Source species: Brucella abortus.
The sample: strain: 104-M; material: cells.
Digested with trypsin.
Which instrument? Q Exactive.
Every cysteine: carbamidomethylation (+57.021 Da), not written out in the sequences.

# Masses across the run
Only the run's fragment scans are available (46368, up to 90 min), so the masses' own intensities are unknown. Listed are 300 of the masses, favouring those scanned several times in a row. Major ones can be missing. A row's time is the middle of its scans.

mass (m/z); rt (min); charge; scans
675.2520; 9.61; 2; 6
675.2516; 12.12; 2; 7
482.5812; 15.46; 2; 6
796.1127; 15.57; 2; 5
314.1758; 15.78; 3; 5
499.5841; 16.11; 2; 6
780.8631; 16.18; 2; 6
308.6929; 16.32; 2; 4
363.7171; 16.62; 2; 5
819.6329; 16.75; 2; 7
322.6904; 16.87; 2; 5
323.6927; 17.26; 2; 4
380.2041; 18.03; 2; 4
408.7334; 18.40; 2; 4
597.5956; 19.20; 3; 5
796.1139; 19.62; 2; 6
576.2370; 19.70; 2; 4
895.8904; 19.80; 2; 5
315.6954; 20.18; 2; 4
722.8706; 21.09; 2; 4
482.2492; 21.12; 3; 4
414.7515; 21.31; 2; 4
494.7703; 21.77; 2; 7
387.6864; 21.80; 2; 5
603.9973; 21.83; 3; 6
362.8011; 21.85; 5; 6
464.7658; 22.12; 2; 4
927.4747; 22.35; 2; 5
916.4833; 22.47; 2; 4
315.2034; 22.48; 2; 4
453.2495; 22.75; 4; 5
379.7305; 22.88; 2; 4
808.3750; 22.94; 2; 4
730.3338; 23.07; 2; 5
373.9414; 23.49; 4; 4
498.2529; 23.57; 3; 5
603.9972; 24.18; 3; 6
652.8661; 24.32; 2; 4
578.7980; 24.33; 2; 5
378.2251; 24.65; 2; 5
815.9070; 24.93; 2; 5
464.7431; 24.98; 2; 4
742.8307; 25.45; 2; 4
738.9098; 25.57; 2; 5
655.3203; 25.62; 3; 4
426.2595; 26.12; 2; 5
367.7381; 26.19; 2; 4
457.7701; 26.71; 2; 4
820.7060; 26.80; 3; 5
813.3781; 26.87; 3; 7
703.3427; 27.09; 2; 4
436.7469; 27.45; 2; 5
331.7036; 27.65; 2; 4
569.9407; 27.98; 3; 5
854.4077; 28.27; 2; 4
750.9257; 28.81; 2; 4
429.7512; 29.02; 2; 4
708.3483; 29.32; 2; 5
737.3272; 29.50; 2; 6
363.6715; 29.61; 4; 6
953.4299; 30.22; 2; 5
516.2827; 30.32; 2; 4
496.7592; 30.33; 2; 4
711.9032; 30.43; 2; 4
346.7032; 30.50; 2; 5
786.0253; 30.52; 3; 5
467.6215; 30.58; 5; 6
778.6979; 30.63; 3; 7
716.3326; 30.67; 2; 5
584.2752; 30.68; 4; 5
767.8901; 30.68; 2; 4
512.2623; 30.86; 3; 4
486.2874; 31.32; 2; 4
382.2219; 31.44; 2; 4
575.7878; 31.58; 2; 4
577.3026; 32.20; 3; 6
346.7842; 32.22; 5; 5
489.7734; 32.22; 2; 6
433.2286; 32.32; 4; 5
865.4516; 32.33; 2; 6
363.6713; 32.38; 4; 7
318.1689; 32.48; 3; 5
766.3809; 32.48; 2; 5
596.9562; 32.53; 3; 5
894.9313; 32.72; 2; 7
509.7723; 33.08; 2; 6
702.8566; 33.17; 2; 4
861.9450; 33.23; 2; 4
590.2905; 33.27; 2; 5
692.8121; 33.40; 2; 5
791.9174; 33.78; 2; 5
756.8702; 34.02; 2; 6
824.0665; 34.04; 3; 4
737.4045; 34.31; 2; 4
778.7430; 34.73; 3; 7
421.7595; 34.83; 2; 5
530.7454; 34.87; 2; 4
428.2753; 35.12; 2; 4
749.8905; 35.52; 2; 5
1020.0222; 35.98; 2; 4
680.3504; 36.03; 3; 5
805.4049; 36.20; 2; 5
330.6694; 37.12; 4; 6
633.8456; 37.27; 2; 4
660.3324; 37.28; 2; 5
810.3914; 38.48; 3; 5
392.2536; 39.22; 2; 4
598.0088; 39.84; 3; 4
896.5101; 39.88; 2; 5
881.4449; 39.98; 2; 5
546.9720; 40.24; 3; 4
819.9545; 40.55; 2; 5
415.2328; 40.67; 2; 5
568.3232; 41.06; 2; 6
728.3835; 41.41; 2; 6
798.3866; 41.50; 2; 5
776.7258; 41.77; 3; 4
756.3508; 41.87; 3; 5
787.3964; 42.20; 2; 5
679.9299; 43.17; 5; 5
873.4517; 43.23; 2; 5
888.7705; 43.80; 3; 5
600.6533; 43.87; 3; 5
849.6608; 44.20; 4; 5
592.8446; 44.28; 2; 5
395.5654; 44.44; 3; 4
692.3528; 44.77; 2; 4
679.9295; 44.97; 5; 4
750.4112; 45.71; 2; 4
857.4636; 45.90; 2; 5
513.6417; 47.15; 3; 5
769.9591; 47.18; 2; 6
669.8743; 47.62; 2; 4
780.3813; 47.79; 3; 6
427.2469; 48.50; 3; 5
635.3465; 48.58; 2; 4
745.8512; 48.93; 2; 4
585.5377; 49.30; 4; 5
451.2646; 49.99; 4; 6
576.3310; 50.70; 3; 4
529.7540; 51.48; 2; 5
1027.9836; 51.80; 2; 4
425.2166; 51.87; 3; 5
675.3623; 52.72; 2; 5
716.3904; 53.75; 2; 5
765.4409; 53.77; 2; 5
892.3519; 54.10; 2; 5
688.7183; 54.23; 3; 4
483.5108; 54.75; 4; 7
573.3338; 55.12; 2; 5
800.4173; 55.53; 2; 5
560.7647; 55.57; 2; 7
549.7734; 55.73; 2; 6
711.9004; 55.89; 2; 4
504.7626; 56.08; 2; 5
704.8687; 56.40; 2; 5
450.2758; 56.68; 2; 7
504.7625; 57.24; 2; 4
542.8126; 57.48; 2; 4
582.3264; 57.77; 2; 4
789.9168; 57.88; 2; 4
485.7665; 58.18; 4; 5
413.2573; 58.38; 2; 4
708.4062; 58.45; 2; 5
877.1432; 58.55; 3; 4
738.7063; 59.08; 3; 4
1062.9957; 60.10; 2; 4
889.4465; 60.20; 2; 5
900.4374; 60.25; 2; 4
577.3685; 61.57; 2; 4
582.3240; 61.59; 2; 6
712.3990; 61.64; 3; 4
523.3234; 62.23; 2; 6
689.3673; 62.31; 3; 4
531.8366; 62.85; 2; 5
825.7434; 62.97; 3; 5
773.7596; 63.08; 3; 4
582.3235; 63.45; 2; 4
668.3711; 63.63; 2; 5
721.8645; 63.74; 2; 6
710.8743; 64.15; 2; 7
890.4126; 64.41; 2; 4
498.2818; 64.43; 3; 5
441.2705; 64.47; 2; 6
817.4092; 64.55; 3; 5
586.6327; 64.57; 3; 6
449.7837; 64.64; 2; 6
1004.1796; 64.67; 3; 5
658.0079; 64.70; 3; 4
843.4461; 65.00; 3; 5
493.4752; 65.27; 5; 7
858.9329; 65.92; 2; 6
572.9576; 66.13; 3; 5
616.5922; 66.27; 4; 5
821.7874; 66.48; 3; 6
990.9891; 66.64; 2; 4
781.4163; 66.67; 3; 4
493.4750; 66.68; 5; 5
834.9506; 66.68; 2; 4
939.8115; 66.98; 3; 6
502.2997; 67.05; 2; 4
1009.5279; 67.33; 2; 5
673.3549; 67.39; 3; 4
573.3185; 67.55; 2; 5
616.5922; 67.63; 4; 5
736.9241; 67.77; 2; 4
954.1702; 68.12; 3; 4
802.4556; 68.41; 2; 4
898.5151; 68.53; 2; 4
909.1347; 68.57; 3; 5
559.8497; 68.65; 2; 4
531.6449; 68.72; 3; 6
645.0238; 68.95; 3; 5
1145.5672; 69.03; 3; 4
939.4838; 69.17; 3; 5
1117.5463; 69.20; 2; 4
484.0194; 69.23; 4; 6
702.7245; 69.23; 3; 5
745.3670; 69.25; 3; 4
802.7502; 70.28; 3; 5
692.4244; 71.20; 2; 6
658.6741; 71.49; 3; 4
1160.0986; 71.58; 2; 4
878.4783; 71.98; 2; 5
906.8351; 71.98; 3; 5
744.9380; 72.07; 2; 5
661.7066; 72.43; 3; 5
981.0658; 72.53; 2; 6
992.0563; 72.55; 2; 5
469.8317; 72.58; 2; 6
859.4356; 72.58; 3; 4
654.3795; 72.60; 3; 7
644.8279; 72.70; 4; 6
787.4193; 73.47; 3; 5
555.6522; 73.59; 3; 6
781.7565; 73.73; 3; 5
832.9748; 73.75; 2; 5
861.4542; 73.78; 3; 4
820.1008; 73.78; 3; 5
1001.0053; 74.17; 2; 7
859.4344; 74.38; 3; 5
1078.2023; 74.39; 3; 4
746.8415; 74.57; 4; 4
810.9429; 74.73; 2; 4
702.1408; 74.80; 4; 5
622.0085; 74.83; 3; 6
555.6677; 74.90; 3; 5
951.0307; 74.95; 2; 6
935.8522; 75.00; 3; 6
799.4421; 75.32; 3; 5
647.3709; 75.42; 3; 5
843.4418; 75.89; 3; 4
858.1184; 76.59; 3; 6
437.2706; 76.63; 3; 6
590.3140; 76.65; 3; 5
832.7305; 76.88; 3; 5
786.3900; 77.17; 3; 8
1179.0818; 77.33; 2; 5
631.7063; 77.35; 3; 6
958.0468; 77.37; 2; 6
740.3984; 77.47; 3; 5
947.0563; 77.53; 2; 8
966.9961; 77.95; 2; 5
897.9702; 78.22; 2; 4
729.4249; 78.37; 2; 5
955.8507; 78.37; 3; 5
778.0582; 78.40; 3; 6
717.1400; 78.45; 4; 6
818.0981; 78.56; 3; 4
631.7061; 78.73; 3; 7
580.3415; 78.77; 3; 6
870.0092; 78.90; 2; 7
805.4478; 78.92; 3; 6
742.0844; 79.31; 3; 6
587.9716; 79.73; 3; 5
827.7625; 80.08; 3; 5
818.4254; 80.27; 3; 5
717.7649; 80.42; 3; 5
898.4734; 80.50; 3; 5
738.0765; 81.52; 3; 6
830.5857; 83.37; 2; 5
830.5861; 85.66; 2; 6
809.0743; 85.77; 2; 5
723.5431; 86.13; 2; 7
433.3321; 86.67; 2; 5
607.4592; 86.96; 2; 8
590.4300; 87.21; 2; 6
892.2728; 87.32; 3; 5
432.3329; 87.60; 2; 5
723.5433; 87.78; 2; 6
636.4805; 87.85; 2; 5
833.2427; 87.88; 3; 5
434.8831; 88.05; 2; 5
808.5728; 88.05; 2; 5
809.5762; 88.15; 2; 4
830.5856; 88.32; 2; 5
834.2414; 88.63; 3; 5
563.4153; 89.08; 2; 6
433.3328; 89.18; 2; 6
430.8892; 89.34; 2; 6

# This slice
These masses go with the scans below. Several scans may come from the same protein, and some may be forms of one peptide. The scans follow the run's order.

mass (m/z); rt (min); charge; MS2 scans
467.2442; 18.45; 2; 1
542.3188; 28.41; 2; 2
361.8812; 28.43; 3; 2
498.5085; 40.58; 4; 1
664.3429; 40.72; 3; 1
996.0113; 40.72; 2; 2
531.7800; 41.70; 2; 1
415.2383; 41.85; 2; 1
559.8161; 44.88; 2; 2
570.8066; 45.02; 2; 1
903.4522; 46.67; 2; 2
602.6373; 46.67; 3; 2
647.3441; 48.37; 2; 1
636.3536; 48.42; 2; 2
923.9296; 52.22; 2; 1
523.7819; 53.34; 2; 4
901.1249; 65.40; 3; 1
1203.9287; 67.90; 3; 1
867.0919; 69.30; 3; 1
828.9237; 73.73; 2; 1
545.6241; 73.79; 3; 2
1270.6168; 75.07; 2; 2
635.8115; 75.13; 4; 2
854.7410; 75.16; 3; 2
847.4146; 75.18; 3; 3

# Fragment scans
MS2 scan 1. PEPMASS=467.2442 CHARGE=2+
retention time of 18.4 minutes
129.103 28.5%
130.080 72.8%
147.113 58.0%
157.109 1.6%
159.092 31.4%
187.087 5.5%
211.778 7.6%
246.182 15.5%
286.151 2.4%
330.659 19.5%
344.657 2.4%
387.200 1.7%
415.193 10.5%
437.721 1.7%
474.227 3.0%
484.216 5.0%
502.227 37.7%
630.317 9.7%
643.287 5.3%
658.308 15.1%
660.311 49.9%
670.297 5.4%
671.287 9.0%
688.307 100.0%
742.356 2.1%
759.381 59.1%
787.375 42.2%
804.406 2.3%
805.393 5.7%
First choice: REESWVK
Confidence in the match: near certain, 99%
Alternative assignments: nothing close
From: 30S ribosomal protein S1 (rpsA, Q57FY6)
Fragment annotation:
- y1-H2O+, 129.103
- y1+, 147.113
- imm W, 159.092
- y2+, 246.182
- b2+, 286.151
- b5++, 344.657
- a3+, 387.200
- b3+, 415.193
- b4-H2O+, 484.216
- b4+, 502.227
- a5+, 660.311
- b5-H2O+, 670.297
- b5+, 688.307
- a6+, 759.381
- b6+, 787.375

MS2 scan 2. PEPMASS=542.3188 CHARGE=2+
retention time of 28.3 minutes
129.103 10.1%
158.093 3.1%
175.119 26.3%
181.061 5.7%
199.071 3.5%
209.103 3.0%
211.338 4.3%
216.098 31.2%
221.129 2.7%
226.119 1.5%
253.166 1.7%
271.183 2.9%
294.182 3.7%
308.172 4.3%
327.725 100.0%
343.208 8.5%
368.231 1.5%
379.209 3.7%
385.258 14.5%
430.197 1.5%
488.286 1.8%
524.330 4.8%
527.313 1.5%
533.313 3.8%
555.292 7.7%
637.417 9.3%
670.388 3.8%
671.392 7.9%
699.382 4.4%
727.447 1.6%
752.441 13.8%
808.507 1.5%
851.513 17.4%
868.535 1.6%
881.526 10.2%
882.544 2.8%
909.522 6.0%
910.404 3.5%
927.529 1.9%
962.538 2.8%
First choice: SQVDIRPIR
Confidence in the match: near certain, 99%
Alternative assignments: nothing close
From: 30S ribosomal protein S1 (rpsA, Q57FY6)
Fragment annotation:
- y1-NH3+, 158.093
- y1+, 175.119
- b2-NH3+, 199.071
- b2+, 216.098
- y4++, 271.183
- y5++, 327.725
- y3-NH3+, 368.231
- y3+, 385.258
- b4+, 430.197
- y4-NH3+, 524.330
- precursor-H2O++, 533.313
- y5-NH3+, 637.417
- b6+, 699.382
- y6-NH3+, 752.441
- y7-NH3+, 851.513
- y7+, 868.535
- a8+, 881.526
- b8+, 909.522

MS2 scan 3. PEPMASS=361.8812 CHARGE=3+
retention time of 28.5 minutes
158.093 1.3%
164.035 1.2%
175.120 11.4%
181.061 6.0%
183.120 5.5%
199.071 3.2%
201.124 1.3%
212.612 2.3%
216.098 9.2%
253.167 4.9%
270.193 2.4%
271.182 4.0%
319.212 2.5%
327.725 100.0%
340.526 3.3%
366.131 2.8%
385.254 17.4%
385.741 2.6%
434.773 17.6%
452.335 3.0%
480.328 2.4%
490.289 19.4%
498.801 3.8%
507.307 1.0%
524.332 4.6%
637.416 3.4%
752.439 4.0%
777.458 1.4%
The same neutral mass as scan 2, in a different charge state and at about the same time. Shared peaks include that scan's b2+, y1+, y3+, y4++ and y5++.
First choice: SQVDIRPIR
Confidence in the match: near certain, 99%
Alternative assignments: nothing close
From: 30S ribosomal protein S1 (rpsA, Q57FY6)
Fragment annotation:
- y1-NH3+, 158.093
- y1+, 175.120
- b2-NH3+, 199.071
- b2+, 216.098
- y2-H2O+, 270.193
- y4++, 271.182
- y5-NH3++, 319.212
- y5++, 327.725
- y3+, 385.254
- y7++, 434.773
- int. IRPI, 480.328
- y8-NH3++, 490.289
- y8++, 498.801
- y4-NH3+, 524.332
- y5-NH3+, 637.416
- y6-NH3+, 752.439

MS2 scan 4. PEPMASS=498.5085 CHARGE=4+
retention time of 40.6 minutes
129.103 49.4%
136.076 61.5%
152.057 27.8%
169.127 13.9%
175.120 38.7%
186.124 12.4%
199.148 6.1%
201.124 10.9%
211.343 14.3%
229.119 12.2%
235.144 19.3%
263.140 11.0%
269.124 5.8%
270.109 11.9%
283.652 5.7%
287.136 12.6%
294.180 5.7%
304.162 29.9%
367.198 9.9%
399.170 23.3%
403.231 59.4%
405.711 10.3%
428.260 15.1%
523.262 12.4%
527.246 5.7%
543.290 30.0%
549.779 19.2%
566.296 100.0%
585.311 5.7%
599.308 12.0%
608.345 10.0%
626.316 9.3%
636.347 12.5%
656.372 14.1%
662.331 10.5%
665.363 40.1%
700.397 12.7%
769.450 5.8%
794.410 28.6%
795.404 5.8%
First choice: GKDGTLKPGDEVEVYVER
Confidence in the match: near certain, 99%
Alternative assignments: nothing close
From: 30S ribosomal protein S1 (rpsA, Q57FY6)
Fragment annotation:
- imm Y, 136.076
- y1+, 175.120
- b2+, 186.124
- int. EV-CO, 201.124
- int. EV, 229.119
- int. VY-CO, 235.144
- int. VY, 263.140
- int. PGD, 270.109
- y4++, 283.652
- y2-NH3+, 287.136
- y2+, 304.162
- y3+, 403.231
- b11++, 549.779
- y4+, 566.296
- b12++, 599.308
- y5+, 665.363
- b7+, 700.397
- y6+, 794.410

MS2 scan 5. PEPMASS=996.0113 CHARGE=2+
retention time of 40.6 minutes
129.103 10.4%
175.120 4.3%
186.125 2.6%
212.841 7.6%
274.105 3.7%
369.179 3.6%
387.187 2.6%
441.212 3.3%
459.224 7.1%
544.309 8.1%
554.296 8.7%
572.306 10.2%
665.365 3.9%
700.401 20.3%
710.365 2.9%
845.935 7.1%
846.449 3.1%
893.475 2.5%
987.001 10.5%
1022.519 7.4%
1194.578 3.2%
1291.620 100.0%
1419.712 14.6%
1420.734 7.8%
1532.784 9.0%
Same neutral mass as scan 4, at another charge and at about the same time. Shared peaks include scan 4's b2+, b7+, y1+ and y5+.
First choice: GKDGTLKPGDEVEVYVER
Confidence in the match: near certain, 99%
Alternative assignments: nothing close
From: 30S ribosomal protein S1 (rpsA, Q57FY6)
Fragment annotation:
- y1+, 175.120
- b2+, 186.125
- int. DGT, 274.105
- int. DGTL, 387.187
- b5-H2O+, 441.212
- b5+, 459.224
- a6+, 544.309
- b6-H2O+, 554.296
- b6+, 572.306
- y5+, 665.365
- b7+, 700.401
- y12++, 710.365
- y15++, 845.935
- y7+, 893.475
- precursor-H2O++, 987.001
- y8+, 1022.519
- y10+, 1194.578
- y11+, 1291.620
- y12+, 1419.712
- y13+, 1532.784

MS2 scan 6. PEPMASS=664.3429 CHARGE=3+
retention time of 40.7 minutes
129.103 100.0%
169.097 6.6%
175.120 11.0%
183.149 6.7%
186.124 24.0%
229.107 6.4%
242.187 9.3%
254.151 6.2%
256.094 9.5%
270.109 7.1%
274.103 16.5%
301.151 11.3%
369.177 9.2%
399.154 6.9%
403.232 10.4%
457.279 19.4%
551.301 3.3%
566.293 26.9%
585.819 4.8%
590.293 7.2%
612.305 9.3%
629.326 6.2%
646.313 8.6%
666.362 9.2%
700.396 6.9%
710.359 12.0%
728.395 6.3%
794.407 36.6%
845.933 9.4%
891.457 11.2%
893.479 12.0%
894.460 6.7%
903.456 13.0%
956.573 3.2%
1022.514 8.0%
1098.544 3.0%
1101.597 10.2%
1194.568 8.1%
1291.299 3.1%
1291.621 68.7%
Same neutral mass as scan 5, in a different charge state and at about the same time. The peaks in common include that scan's b7+, y1+, y7+, y8+, y10+, y11+, y12++ and y15++.
First choice: GKDGTLKPGDEVEVYVER
Confidence in the match: near certain, 99%
Alternative assignments: nothing close
From: 30S ribosomal protein S1 (rpsA, Q57FY6)
Fragment annotation:
- b2-NH3+, 169.097
- y1+, 175.120
- b2+, 186.124
- int. LK, 242.187
- int. DGT-H2O, 256.094
- int. PGD, 270.109
- int. DGT, 274.103
- b3+, 301.151
- int. PGDE, 399.154
- y3+, 403.232
- y4+, 566.293
- y11++, 646.313
- b7+, 700.396
- y12++, 710.359
- y6+, 794.407
- y15++, 845.933
- y7+, 893.479
- y16-H2O++, 894.460
- y16++, 903.456
- y8+, 1022.514
- b11+, 1098.544
- y10+, 1194.568
- y11+, 1291.621

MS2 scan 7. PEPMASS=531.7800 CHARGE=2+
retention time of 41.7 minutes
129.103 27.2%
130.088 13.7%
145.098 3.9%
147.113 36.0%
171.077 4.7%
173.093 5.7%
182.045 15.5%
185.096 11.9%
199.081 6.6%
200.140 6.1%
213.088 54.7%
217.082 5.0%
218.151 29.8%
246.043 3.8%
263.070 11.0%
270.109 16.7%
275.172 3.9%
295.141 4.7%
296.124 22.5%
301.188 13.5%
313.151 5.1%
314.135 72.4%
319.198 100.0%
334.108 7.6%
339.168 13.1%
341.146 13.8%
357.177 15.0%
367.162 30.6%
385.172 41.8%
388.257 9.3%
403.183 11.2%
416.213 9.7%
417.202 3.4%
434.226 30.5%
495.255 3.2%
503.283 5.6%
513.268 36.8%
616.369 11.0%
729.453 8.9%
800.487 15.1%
First choice: DM[+15.9949]AIIDAGLK
Confidence in the match: near certain, 99%
Alternative assignments: nothing close
From: 30S ribosomal protein S1 (rpsA, Q57FY6)
Fragment annotation:
- y1-H2O+, 129.103
- y1-NH3+, 130.088
- y1+, 147.113
- b2+, 263.070
- b3-CH4SO+, 270.109
- b3+, 334.108
- y4+, 388.257
- y5+, 503.283
- y6+, 616.369
- y7+, 729.453
- y8+, 800.487

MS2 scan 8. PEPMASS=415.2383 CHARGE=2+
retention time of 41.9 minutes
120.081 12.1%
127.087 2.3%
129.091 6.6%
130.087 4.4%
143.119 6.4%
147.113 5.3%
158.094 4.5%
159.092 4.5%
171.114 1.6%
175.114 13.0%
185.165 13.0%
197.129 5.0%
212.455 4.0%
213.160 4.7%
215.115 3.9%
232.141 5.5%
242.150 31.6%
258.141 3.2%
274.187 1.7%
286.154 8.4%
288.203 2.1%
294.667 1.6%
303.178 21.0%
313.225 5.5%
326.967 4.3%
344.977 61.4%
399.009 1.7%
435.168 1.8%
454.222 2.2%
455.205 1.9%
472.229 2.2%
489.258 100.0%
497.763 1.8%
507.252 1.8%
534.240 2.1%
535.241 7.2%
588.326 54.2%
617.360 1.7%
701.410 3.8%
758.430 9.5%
First choice: AGLVWAGR
Confidence in the match: near certain, 99%
Alternative assignments: nothing close
From: RNA pyrophosphohydrolase (rppH, Q57B54)
Fragment annotation:
- int. GL-CO, 143.119
- y1-NH3+, 158.094
- imm W, 159.092
- int. GL, 171.114
- int. LV-CO, 185.165
- int. LV, 213.160
- y2-NH3+, 215.115
- y2+, 232.141
- b3+, 242.150
- y3-NH3+, 286.154
- y5++, 294.667
- y3+, 303.178
- y4-NH3+, 472.229
- y4+, 489.258
- y5+, 588.326
- y6+, 701.410
- y7+, 758.430

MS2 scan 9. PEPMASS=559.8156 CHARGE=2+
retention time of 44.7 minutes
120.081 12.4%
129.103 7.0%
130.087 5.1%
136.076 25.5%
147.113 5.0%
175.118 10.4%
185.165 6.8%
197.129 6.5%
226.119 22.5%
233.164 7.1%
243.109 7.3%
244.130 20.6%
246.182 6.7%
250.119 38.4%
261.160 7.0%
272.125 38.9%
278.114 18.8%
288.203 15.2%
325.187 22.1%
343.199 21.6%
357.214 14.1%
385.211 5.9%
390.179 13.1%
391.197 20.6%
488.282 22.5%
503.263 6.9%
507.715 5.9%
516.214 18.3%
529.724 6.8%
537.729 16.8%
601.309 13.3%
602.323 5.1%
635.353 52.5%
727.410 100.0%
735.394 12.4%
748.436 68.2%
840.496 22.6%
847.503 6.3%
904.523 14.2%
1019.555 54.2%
First choice: VDGVIFNQVK
Confidence in the match: near certain, 99%
Alternative assignments: nothing close
From: 30S ribosomal protein S1 (rpsA, Q57FY6)
Fragment annotation:
- imm F, 120.081
- y1-H2O+, 129.103
- y1-NH3+, 130.087
- y1+, 147.113
- int. IF-CO, 233.164
- int. NQ, 243.109
- a3+, 244.130
- y2+, 246.182
- int. IF, 261.160
- b3+, 272.125
- y3-NH3+, 357.214
- int. DGVI, 385.211
- int. FNQ, 390.179
- y4+, 488.282
- int. IFNQ, 503.263
- y5+, 635.353
- y6+, 748.436
- y7+, 847.503
- y8+, 904.523
- y9+, 1019.555

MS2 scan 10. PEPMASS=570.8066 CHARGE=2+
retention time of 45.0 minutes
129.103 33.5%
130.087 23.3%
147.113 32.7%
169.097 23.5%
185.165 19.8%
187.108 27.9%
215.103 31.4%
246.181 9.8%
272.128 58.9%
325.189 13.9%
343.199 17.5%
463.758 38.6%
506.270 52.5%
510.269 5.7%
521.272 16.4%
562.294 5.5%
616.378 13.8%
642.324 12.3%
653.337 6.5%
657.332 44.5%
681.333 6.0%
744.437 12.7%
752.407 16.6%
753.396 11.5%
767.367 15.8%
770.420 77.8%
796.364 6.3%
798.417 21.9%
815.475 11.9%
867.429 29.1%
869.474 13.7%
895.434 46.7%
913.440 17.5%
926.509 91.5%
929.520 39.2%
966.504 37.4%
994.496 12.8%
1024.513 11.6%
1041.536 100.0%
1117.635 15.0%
First choice: not identified

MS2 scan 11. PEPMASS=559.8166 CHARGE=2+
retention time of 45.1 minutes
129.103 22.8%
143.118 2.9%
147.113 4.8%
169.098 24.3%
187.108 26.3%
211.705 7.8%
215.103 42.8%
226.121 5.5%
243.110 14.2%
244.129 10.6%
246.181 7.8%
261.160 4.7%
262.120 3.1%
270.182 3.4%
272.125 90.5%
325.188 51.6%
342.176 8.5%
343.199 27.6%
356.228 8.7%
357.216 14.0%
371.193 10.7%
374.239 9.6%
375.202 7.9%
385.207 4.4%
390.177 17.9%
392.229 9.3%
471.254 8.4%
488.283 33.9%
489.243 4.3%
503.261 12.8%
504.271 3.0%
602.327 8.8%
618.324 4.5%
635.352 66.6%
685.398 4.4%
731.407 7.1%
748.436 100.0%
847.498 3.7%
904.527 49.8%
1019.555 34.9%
Same precursor as scan 9 and at about the same time. Recurring here: that scan's y1+, y2+, y4+, y5+, y6+, y7+, y8+ and y9+.
First choice: VDGVIFNQVK
Confidence in the match: near certain, 99%
Alternative assignments: nothing close
From: 30S ribosomal protein S1 (rpsA, Q57FY6)
Fragment annotation:
- y1-H2O+, 129.103
- y1+, 147.113
- a2+, 187.108
- b2+, 215.103
- int. NQ, 243.110
- a3+, 244.129
- y2+, 246.181
- int. IF, 261.160
- int. FN, 262.120
- int. GVI, 270.182
- b3+, 272.125
- int. NQV, 342.176
- a4+, 343.199
- y3-H2O+, 356.228
- y3-NH3+, 357.216
- b4+, 371.193
- y3+, 374.239
- int. IFN, 375.202
- int. DGVI, 385.207
- int. FNQ, 390.177
- y4-NH3+, 471.254
- y4+, 488.283
- int. FNQV, 489.243
- int. IFNQ, 503.261
- y5-NH3+, 618.324
- y5+, 635.352
- y6-NH3+, 731.407
- y6+, 748.436
- y7+, 847.498
- y8+, 904.527
- y9+, 1019.555

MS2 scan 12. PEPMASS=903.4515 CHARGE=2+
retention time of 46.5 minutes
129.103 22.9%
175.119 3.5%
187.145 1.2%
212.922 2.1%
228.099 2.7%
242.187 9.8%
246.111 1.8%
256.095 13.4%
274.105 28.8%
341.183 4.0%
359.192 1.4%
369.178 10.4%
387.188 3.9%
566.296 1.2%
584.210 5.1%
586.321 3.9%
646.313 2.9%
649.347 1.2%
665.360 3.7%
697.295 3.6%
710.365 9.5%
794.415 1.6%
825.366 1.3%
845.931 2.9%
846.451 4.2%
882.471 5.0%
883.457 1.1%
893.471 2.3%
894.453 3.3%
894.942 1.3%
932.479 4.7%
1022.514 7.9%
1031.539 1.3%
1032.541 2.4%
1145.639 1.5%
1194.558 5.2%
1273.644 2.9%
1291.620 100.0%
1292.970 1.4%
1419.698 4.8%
Relative to scan 4, the neutral mass is about 185.12 Da lighter. Recurring here: scan 4's y1+, y4+, y5+ and y6+.
First choice: DGTLKPGDEVEVYVER
Confidence in the match: near certain, 99%
Alternative assignments: nothing close
From: 30S ribosomal protein S1 (rpsA, Q57FY6)
Fragment annotation:
- y1+, 175.119
- int. LK, 242.187
- a3+, 246.111
- b3-H2O+, 256.095
- b3+, 274.105
- a4+, 359.192
- b4-H2O+, 369.178
- b4+, 387.188
- y4+, 566.296
- y11++, 646.313
- y5+, 665.360
- y12++, 710.365
- y6+, 794.415
- y15++, 845.931
- y7+, 893.471
- precursor-H2O++, 894.453
- precursor-NH3++, 894.942
- y8+, 1022.514
- y10+, 1194.558
- y11+, 1291.620
- y12+, 1419.698

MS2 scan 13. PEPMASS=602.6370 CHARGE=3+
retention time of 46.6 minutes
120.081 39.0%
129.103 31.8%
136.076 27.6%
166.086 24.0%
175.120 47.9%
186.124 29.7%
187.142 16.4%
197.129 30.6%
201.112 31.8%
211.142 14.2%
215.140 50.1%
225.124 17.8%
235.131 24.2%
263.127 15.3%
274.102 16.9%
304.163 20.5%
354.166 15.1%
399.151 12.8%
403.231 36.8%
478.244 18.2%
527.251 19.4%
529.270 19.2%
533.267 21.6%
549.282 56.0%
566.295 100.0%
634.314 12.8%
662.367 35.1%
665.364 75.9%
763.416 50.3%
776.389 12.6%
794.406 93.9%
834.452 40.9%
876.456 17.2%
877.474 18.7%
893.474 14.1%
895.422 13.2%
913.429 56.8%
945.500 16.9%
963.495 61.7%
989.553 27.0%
Same neutral mass as scan 12, in a different charge state and at about the same time. Recurring here: scan 12's b3+, y1+, y4+, y5+, y6+ and y7+.
First choice: DGTLKPGDEVEVYVER
Confidence in the match: near certain, 99%
Alternative assignments: nothing close
From: 30S ribosomal protein S1 (rpsA, Q57FY6)
Fragment annotation:
- imm Y, 136.076
- y1+, 175.120
- int. TL-H2O, 197.129
- int. TL, 215.140
- b3+, 274.102
- y2+, 304.163
- int. PGDE, 399.151
- y3+, 403.231
- y4+, 566.295
- y5+, 665.364
- y6-H2O+, 776.389
- y6+, 794.406
- y7-NH3+, 876.456
- y7+, 893.474
- b9-H2O+, 895.422
- b9+, 913.429

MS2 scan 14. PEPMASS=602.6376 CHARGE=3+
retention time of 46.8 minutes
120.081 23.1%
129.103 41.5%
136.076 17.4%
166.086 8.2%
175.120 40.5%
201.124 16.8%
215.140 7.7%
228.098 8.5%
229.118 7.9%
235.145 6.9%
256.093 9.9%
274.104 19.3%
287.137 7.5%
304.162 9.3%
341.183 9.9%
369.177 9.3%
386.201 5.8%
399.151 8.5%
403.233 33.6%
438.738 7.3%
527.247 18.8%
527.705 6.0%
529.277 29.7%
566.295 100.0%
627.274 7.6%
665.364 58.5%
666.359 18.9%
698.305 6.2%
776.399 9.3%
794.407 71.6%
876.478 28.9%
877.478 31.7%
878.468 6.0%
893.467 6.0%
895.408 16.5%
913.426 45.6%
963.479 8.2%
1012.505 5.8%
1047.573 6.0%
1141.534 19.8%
Same precursor as scan 13 and at about the same time. Shared peaks include that scan's b9+, y1+, y2+, y3+, y4+, y5+, y6+ and y7+.
First choice: DGTLKPGDEVEVYVER
Confidence in the match: near certain, 99%
Alternative assignments: nothing close
From: 30S ribosomal protein S1 (rpsA, Q57FY6)
Fragment annotation:
- imm Y, 136.076
- y1+, 175.120
- int. EV-CO, 201.124
- int. TL, 215.140
- int. EV, 229.118
- b3-H2O+, 256.093
- b3+, 274.104
- y2-NH3+, 287.137
- y2+, 304.162
- b4-H2O+, 369.177
- y3-NH3+, 386.201
- int. PGDE, 399.151
- y3+, 403.233
- y4+, 566.295
- y5+, 665.364
- y6-H2O+, 776.399
- y6+, 794.407
- y7+, 893.467
- b9-H2O+, 895.408
- b9+, 913.426
- b10+, 1012.505
- b11+, 1141.534

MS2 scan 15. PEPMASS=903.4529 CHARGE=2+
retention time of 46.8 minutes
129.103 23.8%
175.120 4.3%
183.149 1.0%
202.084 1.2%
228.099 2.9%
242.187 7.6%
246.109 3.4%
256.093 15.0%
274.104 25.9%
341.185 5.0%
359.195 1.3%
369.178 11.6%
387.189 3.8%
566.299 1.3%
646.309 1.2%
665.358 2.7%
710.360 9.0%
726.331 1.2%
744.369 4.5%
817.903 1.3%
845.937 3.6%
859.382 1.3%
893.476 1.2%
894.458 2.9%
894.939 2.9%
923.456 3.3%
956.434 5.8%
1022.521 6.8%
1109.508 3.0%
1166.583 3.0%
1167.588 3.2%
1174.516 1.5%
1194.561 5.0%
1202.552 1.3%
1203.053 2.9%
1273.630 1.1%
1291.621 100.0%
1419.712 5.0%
Same neutral mass as scan 14, in a different charge state and at about the same time. Shared peaks include scan 14's b3+, y1+, y4+, y5+ and y7+.
First choice: DGTLKPGDEVEVYVER
Confidence in the match: near certain, 99%
Alternative assignments: nothing close
From: 30S ribosomal protein S1 (rpsA, Q57FY6)
Fragment annotation:
- y1+, 175.120
- int. LK, 242.187
- a3+, 246.109
- b3-H2O+, 256.093
- b3+, 274.104
- a4+, 359.195
- b4-H2O+, 369.178
- b4+, 387.189
- y4+, 566.299
- y11++, 646.309
- y5+, 665.358
- y12++, 710.360
- y15++, 845.937
- y7+, 893.476
- precursor-H2O++, 894.458
- precursor-NH3++, 894.939
- y8+, 1022.521
- y10+, 1194.561
- y11+, 1291.621
- y12+, 1419.712

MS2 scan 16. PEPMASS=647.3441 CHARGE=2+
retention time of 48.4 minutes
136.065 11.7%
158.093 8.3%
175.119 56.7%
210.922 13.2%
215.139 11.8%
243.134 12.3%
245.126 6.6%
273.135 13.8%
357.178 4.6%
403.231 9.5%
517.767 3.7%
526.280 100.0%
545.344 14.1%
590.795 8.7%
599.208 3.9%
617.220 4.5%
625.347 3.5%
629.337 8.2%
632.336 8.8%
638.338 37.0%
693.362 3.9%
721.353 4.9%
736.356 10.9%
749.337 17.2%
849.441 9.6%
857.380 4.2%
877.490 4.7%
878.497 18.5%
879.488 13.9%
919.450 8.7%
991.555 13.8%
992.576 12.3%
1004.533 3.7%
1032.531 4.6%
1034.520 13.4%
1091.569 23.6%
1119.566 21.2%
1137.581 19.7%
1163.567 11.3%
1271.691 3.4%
First choice: IENALGEAVLSR, carrying a sodium ion in place of a proton (+21.982 Da) at an undetermined site
Confidence in the match: very likely, 90%
Alternative assignments: nothing close
From: 30S ribosomal protein S1 (rpsA, Q57FY6)
Fragment annotation:
- y1-NH3+, 158.093
- y1+, 175.119
- a2+, 215.139
- b2+, 243.134
- y2-NH3+, 245.126
- b3+, 357.178
- y10-NH3++, 517.767
- y10++, 526.280
- y5+, 545.344
- y11++, 590.795
- precursor-H2O++, 638.338
- a7+, 721.353
- y7-NH3+, 736.356
- b7+, 749.337
- y8-NH3+, 849.441
- b9+, 919.450
- a10+, 1004.533
- b10+, 1032.531
- y10-NH3+, 1034.520
- a11+, 1091.569
- b11+, 1119.566
- y11-NH3+, 1163.567

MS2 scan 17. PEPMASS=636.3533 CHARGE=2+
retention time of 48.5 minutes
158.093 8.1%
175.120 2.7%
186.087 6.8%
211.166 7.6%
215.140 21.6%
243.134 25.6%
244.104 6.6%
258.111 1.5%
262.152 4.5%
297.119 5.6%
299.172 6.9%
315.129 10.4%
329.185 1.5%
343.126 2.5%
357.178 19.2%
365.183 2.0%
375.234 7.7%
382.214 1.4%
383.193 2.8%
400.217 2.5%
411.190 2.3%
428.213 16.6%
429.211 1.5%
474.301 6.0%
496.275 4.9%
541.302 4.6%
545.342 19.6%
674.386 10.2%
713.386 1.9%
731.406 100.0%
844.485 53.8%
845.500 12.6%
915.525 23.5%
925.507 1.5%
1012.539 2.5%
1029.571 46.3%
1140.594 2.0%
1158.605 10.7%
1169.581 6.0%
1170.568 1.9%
Compared with scan 16, this peptide measures about 21.98 Da lighter. Recurring here: that scan's b2+, b3+, y1+ and y5+.
First choice: IENALGEAVLSR
Confidence in the match: near certain, 99%
Alternative assignments: nothing close
From: 30S ribosomal protein S1 (rpsA, Q57FY6)
Fragment annotation:
- y1-NH3+, 158.093
- y1+, 175.120
- int. NA, 186.087
- a2+, 215.140
- b2+, 243.134
- int. GEA, 258.111
- y2+, 262.152
- int. ENA-H2O, 297.119
- int. NAL, 299.172
- int. ENA, 315.129
- a3+, 329.185
- b3+, 357.178
- y3+, 375.234
- a4+, 400.217
- b4-NH3+, 411.190
- b4+, 428.213
- y4+, 474.301
- b5+, 541.302
- y5+, 545.342
- y6+, 674.386
- y7-H2O+, 713.386
- y7+, 731.406
- y8+, 844.485
- y9+, 915.525
- y10-NH3+, 1012.539
- y10+, 1029.571
- y11-H2O+, 1140.594
- y11+, 1158.605

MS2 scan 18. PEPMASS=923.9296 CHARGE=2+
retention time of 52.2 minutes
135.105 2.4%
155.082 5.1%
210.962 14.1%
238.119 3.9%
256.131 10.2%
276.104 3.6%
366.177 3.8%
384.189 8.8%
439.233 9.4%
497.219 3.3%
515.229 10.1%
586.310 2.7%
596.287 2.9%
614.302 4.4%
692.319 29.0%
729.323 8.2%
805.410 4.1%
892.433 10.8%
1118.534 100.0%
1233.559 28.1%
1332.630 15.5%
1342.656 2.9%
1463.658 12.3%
First choice: GPTGAMVDPESLPYRPC
Confidence in the match: near certain, 99%
Alternative assignments: nothing close
From: RNA pyrophosphohydrolase (rppH, Q57B54)
Fragment annotation:
- b2+, 155.082
- b3-H2O+, 238.119
- b3+, 256.131
- y2+, 276.104
- b5-H2O+, 366.177
- b5+, 384.189
- b6-H2O+, 497.219
- b6+, 515.229
- b7-H2O+, 596.287
- b7+, 614.302
- y5+, 692.319
- b8+, 729.323
- y6+, 805.410
- y7+, 892.433
- y9+, 1118.534
- y10+, 1233.559
- y11+, 1332.630
- y12+, 1463.658

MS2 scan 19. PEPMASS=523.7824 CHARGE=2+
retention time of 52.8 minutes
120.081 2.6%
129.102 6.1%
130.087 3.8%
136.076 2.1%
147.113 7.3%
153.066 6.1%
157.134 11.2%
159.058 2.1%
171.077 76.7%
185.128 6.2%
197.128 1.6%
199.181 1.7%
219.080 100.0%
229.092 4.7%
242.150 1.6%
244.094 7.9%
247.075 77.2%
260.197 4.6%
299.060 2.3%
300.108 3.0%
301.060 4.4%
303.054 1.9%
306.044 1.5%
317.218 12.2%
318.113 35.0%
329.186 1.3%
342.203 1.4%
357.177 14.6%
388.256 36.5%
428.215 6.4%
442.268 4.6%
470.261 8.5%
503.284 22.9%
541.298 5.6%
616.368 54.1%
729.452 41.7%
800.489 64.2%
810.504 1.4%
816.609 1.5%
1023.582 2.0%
Against scan 7, the neutral mass is about 16.00 Da lighter. The peaks in common include scan 7's y1+, y4+, y5+, y6+, y7+ and y8+. Moved by the same mass: that scan's b2+ to 247.075, b3+ to 318.113.
First choice: DMAIIDAGLK
Confidence in the match: near certain, 99%
Alternative assignments: nothing close
From: 30S ribosomal protein S1 (rpsA, Q57FY6)
Fragment annotation:
- y1-H2O+, 129.102
- y1-NH3+, 130.087
- y1+, 147.113
- int. AI-CO, 157.134
- int. AI, 185.128
- a2+, 219.080
- int. AGL, 242.150
- int. DAG, 244.094
- b2+, 247.075
- y2+, 260.197
- y3+, 317.218
- b3+, 318.113
- int. IID, 342.203
- int. IDAG, 357.177
- y4+, 388.256
- y5+, 503.284
- y6+, 616.368
- y7+, 729.452
- y8+, 800.489

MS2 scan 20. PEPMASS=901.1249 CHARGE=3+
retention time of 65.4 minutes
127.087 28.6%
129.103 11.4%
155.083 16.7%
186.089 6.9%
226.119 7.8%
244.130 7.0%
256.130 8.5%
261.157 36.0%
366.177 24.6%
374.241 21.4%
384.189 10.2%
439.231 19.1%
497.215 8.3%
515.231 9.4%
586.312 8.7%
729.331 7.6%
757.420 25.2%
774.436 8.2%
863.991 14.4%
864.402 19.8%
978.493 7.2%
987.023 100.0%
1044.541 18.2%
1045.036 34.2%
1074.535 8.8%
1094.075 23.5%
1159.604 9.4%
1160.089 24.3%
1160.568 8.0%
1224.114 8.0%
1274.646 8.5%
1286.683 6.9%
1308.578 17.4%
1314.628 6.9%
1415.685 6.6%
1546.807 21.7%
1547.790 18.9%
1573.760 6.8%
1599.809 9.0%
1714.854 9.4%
Compared with scan 18, the neutral mass is about 854.51 Da heavier. Recurring here: that scan's b2+, b3+, b5+, b6+ and b8+.
First choice: GPTGAMVDPESLPYRPCVGLMVLNK
Confidence in the match: very likely, 90%
Alternative assignments: nothing close
From: RNA pyrophosphohydrolase (rppH, Q57B54)
Fragment annotation:
- a2+, 127.087
- y1-H2O+, 129.103
- b2+, 155.083
- y2-NH3+, 244.130
- b3+, 256.130
- y2+, 261.157
- b5-H2O+, 366.177
- y3+, 374.241
- b5+, 384.189
- b6-H2O+, 497.215
- b6+, 515.231
- b8+, 729.331
- y7-NH3+, 757.420
- y17++, 987.023
- y18++, 1044.541
- y18++ M+1, 1045.036
- y19++, 1094.075
- y20++, 1159.604

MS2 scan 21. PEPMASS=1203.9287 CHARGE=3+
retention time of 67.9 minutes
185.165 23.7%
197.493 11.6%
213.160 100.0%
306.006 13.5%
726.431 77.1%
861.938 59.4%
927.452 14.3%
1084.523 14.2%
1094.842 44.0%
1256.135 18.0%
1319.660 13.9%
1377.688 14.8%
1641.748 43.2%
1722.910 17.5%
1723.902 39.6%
First choice: IVIPGDEMDGATQLWQMPQGGIDKGEDPAQAALR with an M+2 precursor
Confidence in the match: toss-up, 60%
Alternative assignments: nothing close
From: RNA pyrophosphohydrolase (rppH, Q57B54), if the peptide is right
Fragment annotation:
- a2+, 185.165
- b2+, 213.160
- y7+, 726.431
- y17++, 861.938
- y18++, 927.452
- y20++, 1084.523
- y31+++, 1094.842
- b25++, 1319.660
- y31++, 1641.748
- y17+, 1722.910
- y17+ M+1, 1723.902

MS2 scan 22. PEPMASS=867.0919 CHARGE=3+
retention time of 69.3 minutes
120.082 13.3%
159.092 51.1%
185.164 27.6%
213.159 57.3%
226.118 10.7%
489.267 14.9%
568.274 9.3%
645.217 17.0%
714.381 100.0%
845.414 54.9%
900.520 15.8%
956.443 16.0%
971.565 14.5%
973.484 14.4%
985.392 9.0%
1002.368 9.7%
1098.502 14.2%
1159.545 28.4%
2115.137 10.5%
First choice: IVIPGDEMDGATQLWQMPQGGIDK
Confidence in the match: very likely, 90%
Alternative assignments: nothing close
From: RNA pyrophosphohydrolase (rppH, Q57B54)
Fragment annotation:
- imm W, 159.092
- a2+, 185.164
- b2+, 213.159
- int. PQ, 226.118
- y5+, 489.267
- int. PQGGID, 568.274
- int. PGDEMD, 645.217
- y7+, 714.381
- y8+, 845.414
- y9-NH3+, 956.443
- y9+, 973.484
- b11+, 1098.502
- y10+, 1159.545

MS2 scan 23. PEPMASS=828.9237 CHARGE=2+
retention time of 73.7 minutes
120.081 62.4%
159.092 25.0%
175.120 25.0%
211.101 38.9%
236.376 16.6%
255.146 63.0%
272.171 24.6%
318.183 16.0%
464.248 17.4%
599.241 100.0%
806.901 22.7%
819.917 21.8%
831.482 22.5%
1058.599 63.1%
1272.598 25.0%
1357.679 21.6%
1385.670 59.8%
First choice: unknown

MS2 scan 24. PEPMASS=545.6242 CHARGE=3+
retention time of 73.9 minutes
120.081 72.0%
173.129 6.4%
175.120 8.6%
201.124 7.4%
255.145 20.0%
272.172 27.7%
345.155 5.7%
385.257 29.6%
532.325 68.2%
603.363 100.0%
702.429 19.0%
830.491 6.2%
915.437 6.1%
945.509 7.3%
First choice: GGFTVDLDGAVAFLPR
Confidence in the match: near certain, 99%
Alternative assignments: nothing close
From: 30S ribosomal protein S1 (rpsA, Q57FY6)
Fragment annotation:
- imm F, 120.081
- int. TV-CO, 173.129
- y1+, 175.120
- int. TV, 201.124
- y2-NH3+, 255.145
- y2+, 272.172
- b4-H2O+, 345.155
- y3+, 385.257
- y4+, 532.325
- y5+, 603.363
- y6+, 702.429
- y8+, 830.491

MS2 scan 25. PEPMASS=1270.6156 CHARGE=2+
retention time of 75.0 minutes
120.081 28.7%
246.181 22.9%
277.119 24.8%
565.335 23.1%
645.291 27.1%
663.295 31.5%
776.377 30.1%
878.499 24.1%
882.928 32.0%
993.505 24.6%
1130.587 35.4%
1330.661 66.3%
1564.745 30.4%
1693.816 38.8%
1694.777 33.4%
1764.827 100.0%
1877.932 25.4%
First choice: ADFESLLAESFAEHDLAEGYVVK
Confidence in the match: very likely, 90%
Alternative assignments: nothing close
From: 30S ribosomal protein S1 (rpsA, Q57FY6)
Fragment annotation:
- imm F, 120.081
- y2+, 246.181
- int. FE, 277.119
- y5+, 565.335
- b6-H2O+, 645.291
- b6+, 663.295
- b7+, 776.377
- y8+, 878.499
- y16++, 882.928
- y10+, 1130.587
- y12+, 1330.661
- y14+, 1564.745
- y15+, 1693.816
- y16+, 1764.827
- y17+, 1877.932

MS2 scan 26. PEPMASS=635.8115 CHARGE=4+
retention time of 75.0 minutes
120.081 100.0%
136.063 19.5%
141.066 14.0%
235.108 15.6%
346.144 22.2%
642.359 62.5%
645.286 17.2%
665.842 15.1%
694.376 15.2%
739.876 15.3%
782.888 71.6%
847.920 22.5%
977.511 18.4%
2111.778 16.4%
First choice: ADFESLLAESFAEHDLAEGYVVK
Confidence in the match: toss-up, 60%
Alternative assignments: nothing close
From: 30S ribosomal protein S1 (rpsA, Q57FY6), if the peptide is right
Fragment annotation:
- imm F, 120.081
- int. SF, 235.108
- b6-H2O+, 645.286
- y12++, 665.842
- y6+, 694.376
- y14++, 782.888

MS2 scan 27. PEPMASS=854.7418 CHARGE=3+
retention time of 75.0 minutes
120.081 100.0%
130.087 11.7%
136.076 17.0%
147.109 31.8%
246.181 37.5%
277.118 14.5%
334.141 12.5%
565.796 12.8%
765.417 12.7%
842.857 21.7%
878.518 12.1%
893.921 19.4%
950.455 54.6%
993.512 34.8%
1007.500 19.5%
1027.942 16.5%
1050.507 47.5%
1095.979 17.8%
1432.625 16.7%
First choice: ADFESLLAESFAEHDLAEGYVVK with a sodium ion in place of a proton (+21.982 Da); the site is not settled
Confidence in the match: toss-up, 40%
Alternative assignments: nothing close
From: 30S ribosomal protein S1 (rpsA, Q57FY6), if the peptide is right
Fragment annotation:
- imm F, 120.081
- y1-NH3+, 130.087
- imm Y, 136.076
- y2+, 246.181
- int. FE, 277.118
- b3+, 334.141
- y10++, 565.796
- y7+, 765.417
- b15++, 842.857
- y16++, 893.921
- y17++, 950.455
- y9+, 993.512
- b19++, 1027.942
- y19++, 1050.507
- b13+, 1432.625

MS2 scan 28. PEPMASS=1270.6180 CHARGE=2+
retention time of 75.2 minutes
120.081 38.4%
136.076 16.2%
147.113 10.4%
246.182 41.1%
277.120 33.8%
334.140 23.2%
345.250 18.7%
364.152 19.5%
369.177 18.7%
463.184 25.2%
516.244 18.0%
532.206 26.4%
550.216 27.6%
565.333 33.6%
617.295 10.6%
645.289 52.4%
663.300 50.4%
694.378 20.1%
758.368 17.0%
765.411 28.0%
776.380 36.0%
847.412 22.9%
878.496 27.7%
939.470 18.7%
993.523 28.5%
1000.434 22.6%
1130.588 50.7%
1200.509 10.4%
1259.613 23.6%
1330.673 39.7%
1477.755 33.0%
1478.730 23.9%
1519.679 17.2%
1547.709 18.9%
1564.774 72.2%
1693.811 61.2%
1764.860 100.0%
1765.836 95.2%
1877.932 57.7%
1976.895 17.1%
Same precursor as scan 25 and at about the same time. Recurring here: scan 25's y5+, y8+, y10+, y12+, y14+, y15+, y16+ and y17+.
First choice: ADFESLLAESFAEHDLAEGYVVK
Confidence in the match: near certain, 99%
Alternative assignments: nothing close
From: 30S ribosomal protein S1 (rpsA, Q57FY6)
Fragment annotation:
- imm F, 120.081
- imm Y, 136.076
- y1+, 147.113
- y2+, 246.182
- int. FE, 277.120
- b3+, 334.140
- y3+, 345.250
- int. FES, 364.152
- b4+, 463.184
- b5-H2O+, 532.206
- b5+, 550.216
- y5+, 565.333
- b6-H2O+, 645.289
- b6+, 663.300
- y6+, 694.378
- b7-H2O+, 758.368
- y7+, 765.411
- b7+, 776.380
- b8+, 847.412
- y8+, 878.496
- y17++, 939.470
- y9+, 993.523
- y10+, 1130.588
- y11+, 1259.613
- y12+, 1330.673
- y13+, 1477.755
- b14+, 1547.709
- y14+, 1564.774
- y15+, 1693.811
- y16+, 1764.860
- y17+, 1877.932

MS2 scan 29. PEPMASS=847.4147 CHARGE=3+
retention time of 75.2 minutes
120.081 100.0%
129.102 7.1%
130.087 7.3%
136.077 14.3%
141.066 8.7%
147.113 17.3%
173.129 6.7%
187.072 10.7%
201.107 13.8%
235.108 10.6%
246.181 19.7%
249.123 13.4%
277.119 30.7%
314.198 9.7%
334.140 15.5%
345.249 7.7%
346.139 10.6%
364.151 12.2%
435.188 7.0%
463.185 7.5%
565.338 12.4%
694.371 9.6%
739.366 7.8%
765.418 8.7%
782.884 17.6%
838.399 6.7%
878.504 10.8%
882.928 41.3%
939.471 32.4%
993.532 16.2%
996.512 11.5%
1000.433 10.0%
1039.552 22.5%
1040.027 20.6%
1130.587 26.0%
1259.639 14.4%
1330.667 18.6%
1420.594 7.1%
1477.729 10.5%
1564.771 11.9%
Same neutral mass as scan 28, in a different charge state and at about the same time. Recurring here: that scan's y8+, y9+, y10+, y11+, y12+, y13+, y14+ and y17++.
First choice: ADFESLLAESFAEHDLAEGYVVK
Confidence in the match: near certain, 99%
Alternative assignments: nothing close
From: 30S ribosomal protein S1 (rpsA, Q57FY6)
Fragment annotation:
- imm F, 120.081
- y1-H2O+, 129.102
- y1-NH3+, 130.087
- imm Y, 136.077
- y1+, 147.113
- y3++, 173.129
- b2+, 187.072
- int. SF, 235.108
- y2+, 246.181
- int. FE-CO, 249.123
- int. FE, 277.119
- b3+, 334.140
- y3+, 345.249
- int. FES-H2O, 346.139
- int. FES, 364.151
- a4+, 435.188
- b4+, 463.185
- y5+, 565.338
- y6+, 694.371
- y13++, 739.366
- y7+, 765.418
- y14++, 782.884
- y15-H2O++, 838.399
- y8+, 878.504
- y16++, 882.928
- y17++, 939.471
- y9+, 993.532
- y10+, 1130.587
- y11+, 1259.639
- y12+, 1330.667
- y13+, 1477.729
- y14+, 1564.771

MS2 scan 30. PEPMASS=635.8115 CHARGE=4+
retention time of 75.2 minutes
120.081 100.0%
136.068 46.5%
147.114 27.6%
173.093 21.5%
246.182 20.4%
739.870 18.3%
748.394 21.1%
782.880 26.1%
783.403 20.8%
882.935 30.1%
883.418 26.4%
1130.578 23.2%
The same neutral mass as scan 25, at another charge and at about the same time. Recurring here: scan 25's y2+, y10+ and y16++.
First choice: ADFESLLAESFAEHDLAEGYVVK
Confidence in the match: toss-up, 60%
Alternative assignments: nothing close
From: 30S ribosomal protein S1 (rpsA, Q57FY6), if the peptide is right
Fragment annotation:
- imm F, 120.081
- y1+, 147.114
- y2+, 246.182
- y7-NH3+, 748.394
- y14++, 782.880
- y16++, 882.935
- y10+, 1130.578

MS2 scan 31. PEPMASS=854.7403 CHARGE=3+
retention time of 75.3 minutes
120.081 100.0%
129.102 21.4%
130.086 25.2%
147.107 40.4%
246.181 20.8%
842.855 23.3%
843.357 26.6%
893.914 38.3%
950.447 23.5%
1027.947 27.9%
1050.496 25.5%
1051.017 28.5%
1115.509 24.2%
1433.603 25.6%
First choice: ADFESLLAESFAEHDLAEGYVVK and a sodium ion in place of a proton (+21.982 Da), position not fixed by the fragments
Confidence in the match: toss-up, 40%
Alternative assignments: nothing close
From: 30S ribosomal protein S1 (rpsA, Q57FY6), if the peptide is right
Fragment annotation:
- imm F, 120.081
- y1-H2O+, 129.102
- y1-NH3+, 130.086
- y2+, 246.181
- b15++, 842.855
- b15++ M+1, 843.357
- y16++, 893.914
- y17++, 950.447
- b19++, 1027.947
- y19++, 1050.496

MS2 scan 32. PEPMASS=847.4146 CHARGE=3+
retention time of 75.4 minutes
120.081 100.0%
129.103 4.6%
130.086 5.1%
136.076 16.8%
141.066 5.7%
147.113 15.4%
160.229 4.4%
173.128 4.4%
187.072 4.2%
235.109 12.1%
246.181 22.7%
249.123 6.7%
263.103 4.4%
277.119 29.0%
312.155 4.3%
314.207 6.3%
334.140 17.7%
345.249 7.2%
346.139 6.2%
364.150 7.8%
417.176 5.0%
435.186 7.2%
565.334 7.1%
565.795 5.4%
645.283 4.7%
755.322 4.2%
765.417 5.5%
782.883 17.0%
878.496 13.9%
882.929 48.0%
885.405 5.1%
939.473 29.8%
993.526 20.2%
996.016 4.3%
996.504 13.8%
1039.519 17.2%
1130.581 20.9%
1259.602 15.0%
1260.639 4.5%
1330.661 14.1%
Same precursor as scan 29 and at about the same time. Shared peaks include scan 29's y7+, y8+, y9+, y10+, y12+, y14++, y16++ and y17++.
First choice: ADFESLLAESFAEHDLAEGYVVK
Confidence in the match: near certain, 99%
Alternative assignments: nothing close
From: 30S ribosomal protein S1 (rpsA, Q57FY6)
Fragment annotation:
- imm F, 120.081
- y1-H2O+, 129.103
- y1-NH3+, 130.086
- imm Y, 136.076
- y1+, 147.113
- y3++, 173.128
- b2+, 187.072
- int. SF, 235.109
- y2+, 246.181
- int. FE-CO, 249.123
- int. DF, 263.103
- int. FE, 277.119
- int. SLL, 314.207
- b3+, 334.140
- y3+, 345.249
- int. FES-H2O, 346.139
- int. FES, 364.150
- int. AESF, 435.186
- y5+, 565.334
- y10++, 565.795
- b6-H2O+, 645.283
- y7+, 765.417
- y14++, 782.883
- y8+, 878.496
- y16++, 882.929
- y17++, 939.473
- y9+, 993.526
- y18++, 996.016
- y19++, 1039.519
- y10+, 1130.581
- y12+, 1330.661

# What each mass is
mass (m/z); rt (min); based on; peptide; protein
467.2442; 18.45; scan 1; REESWVK; rpsA
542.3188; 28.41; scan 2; SQVDIRPIR; rpsA
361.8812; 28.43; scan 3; SQVDIRPIR; rpsA
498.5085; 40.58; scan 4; GKDGTLKPGDEVEVYVER; rpsA
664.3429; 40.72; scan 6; GKDGTLKPGDEVEVYVER; rpsA
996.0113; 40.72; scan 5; GKDGTLKPGDEVEVYVER; rpsA
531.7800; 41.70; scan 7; DM[+15.9949]AIIDAGLK; rpsA
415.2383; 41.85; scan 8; AGLVWAGR; rppH
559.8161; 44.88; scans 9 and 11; VDGVIFNQVK; rpsA
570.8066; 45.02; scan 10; not assigned; -
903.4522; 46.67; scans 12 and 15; DGTLKPGDEVEVYVER; rpsA
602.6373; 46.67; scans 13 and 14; DGTLKPGDEVEVYVER; rpsA
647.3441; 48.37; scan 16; IENALGEAVLSR plus a sodium ion in place of a proton (+21.982 Da), site not determined; rpsA
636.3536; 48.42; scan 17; IENALGEAVLSR; rpsA
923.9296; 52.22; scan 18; GPTGAMVDPESLPYRPC; rppH
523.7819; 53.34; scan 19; DMAIIDAGLK; rpsA
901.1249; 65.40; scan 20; GPTGAMVDPESLPYRPCVGLMVLNK; rppH
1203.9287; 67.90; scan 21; IVIPGDEMDGATQLWQMPQGGIDKGEDPAQAALR with an M+2 precursor (uncertain); rppH, if the peptide is right
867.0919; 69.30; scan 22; IVIPGDEMDGATQLWQMPQGGIDK; rppH
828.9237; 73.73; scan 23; not assigned; -
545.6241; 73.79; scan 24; GGFTVDLDGAVAFLPR; rpsA
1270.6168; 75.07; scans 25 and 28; ADFESLLAESFAEHDLAEGYVVK; rpsA
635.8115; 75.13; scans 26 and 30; ADFESLLAESFAEHDLAEGYVVK (uncertain); rpsA, if the peptide is right
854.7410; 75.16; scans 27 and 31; ADFESLLAESFAEHDLAEGYVVK and a sodium ion in place of a proton (+21.982 Da), position not fixed by the fragments (only a guess); rpsA, if the peptide is right
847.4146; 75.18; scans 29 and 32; ADFESLLAESFAEHDLAEGYVVK; rpsA

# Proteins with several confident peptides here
- Scans 1, 2, 3, 4, 5, 6, 7, 9, 11, 12, 13, 14, 15, 16, 17, 19, 24, 25, 28, 29 and 32: 9 peptides of 30S ribosomal protein S1 (rpsA, Q57FY6). These scans cover residues 9-31, 40-49, 63-92, 97-103 and 114-148 of its 566 residues. Scans 26, 27, 30 and 31 may belong here too.
- Scans 8, 18, 20 and 22: 4 peptides of RNA pyrophosphohydrolase (rppH, Q57B54). These scans cover residues 6-38 and 40-63 of its 178 residues. Scan 21 may belong here too.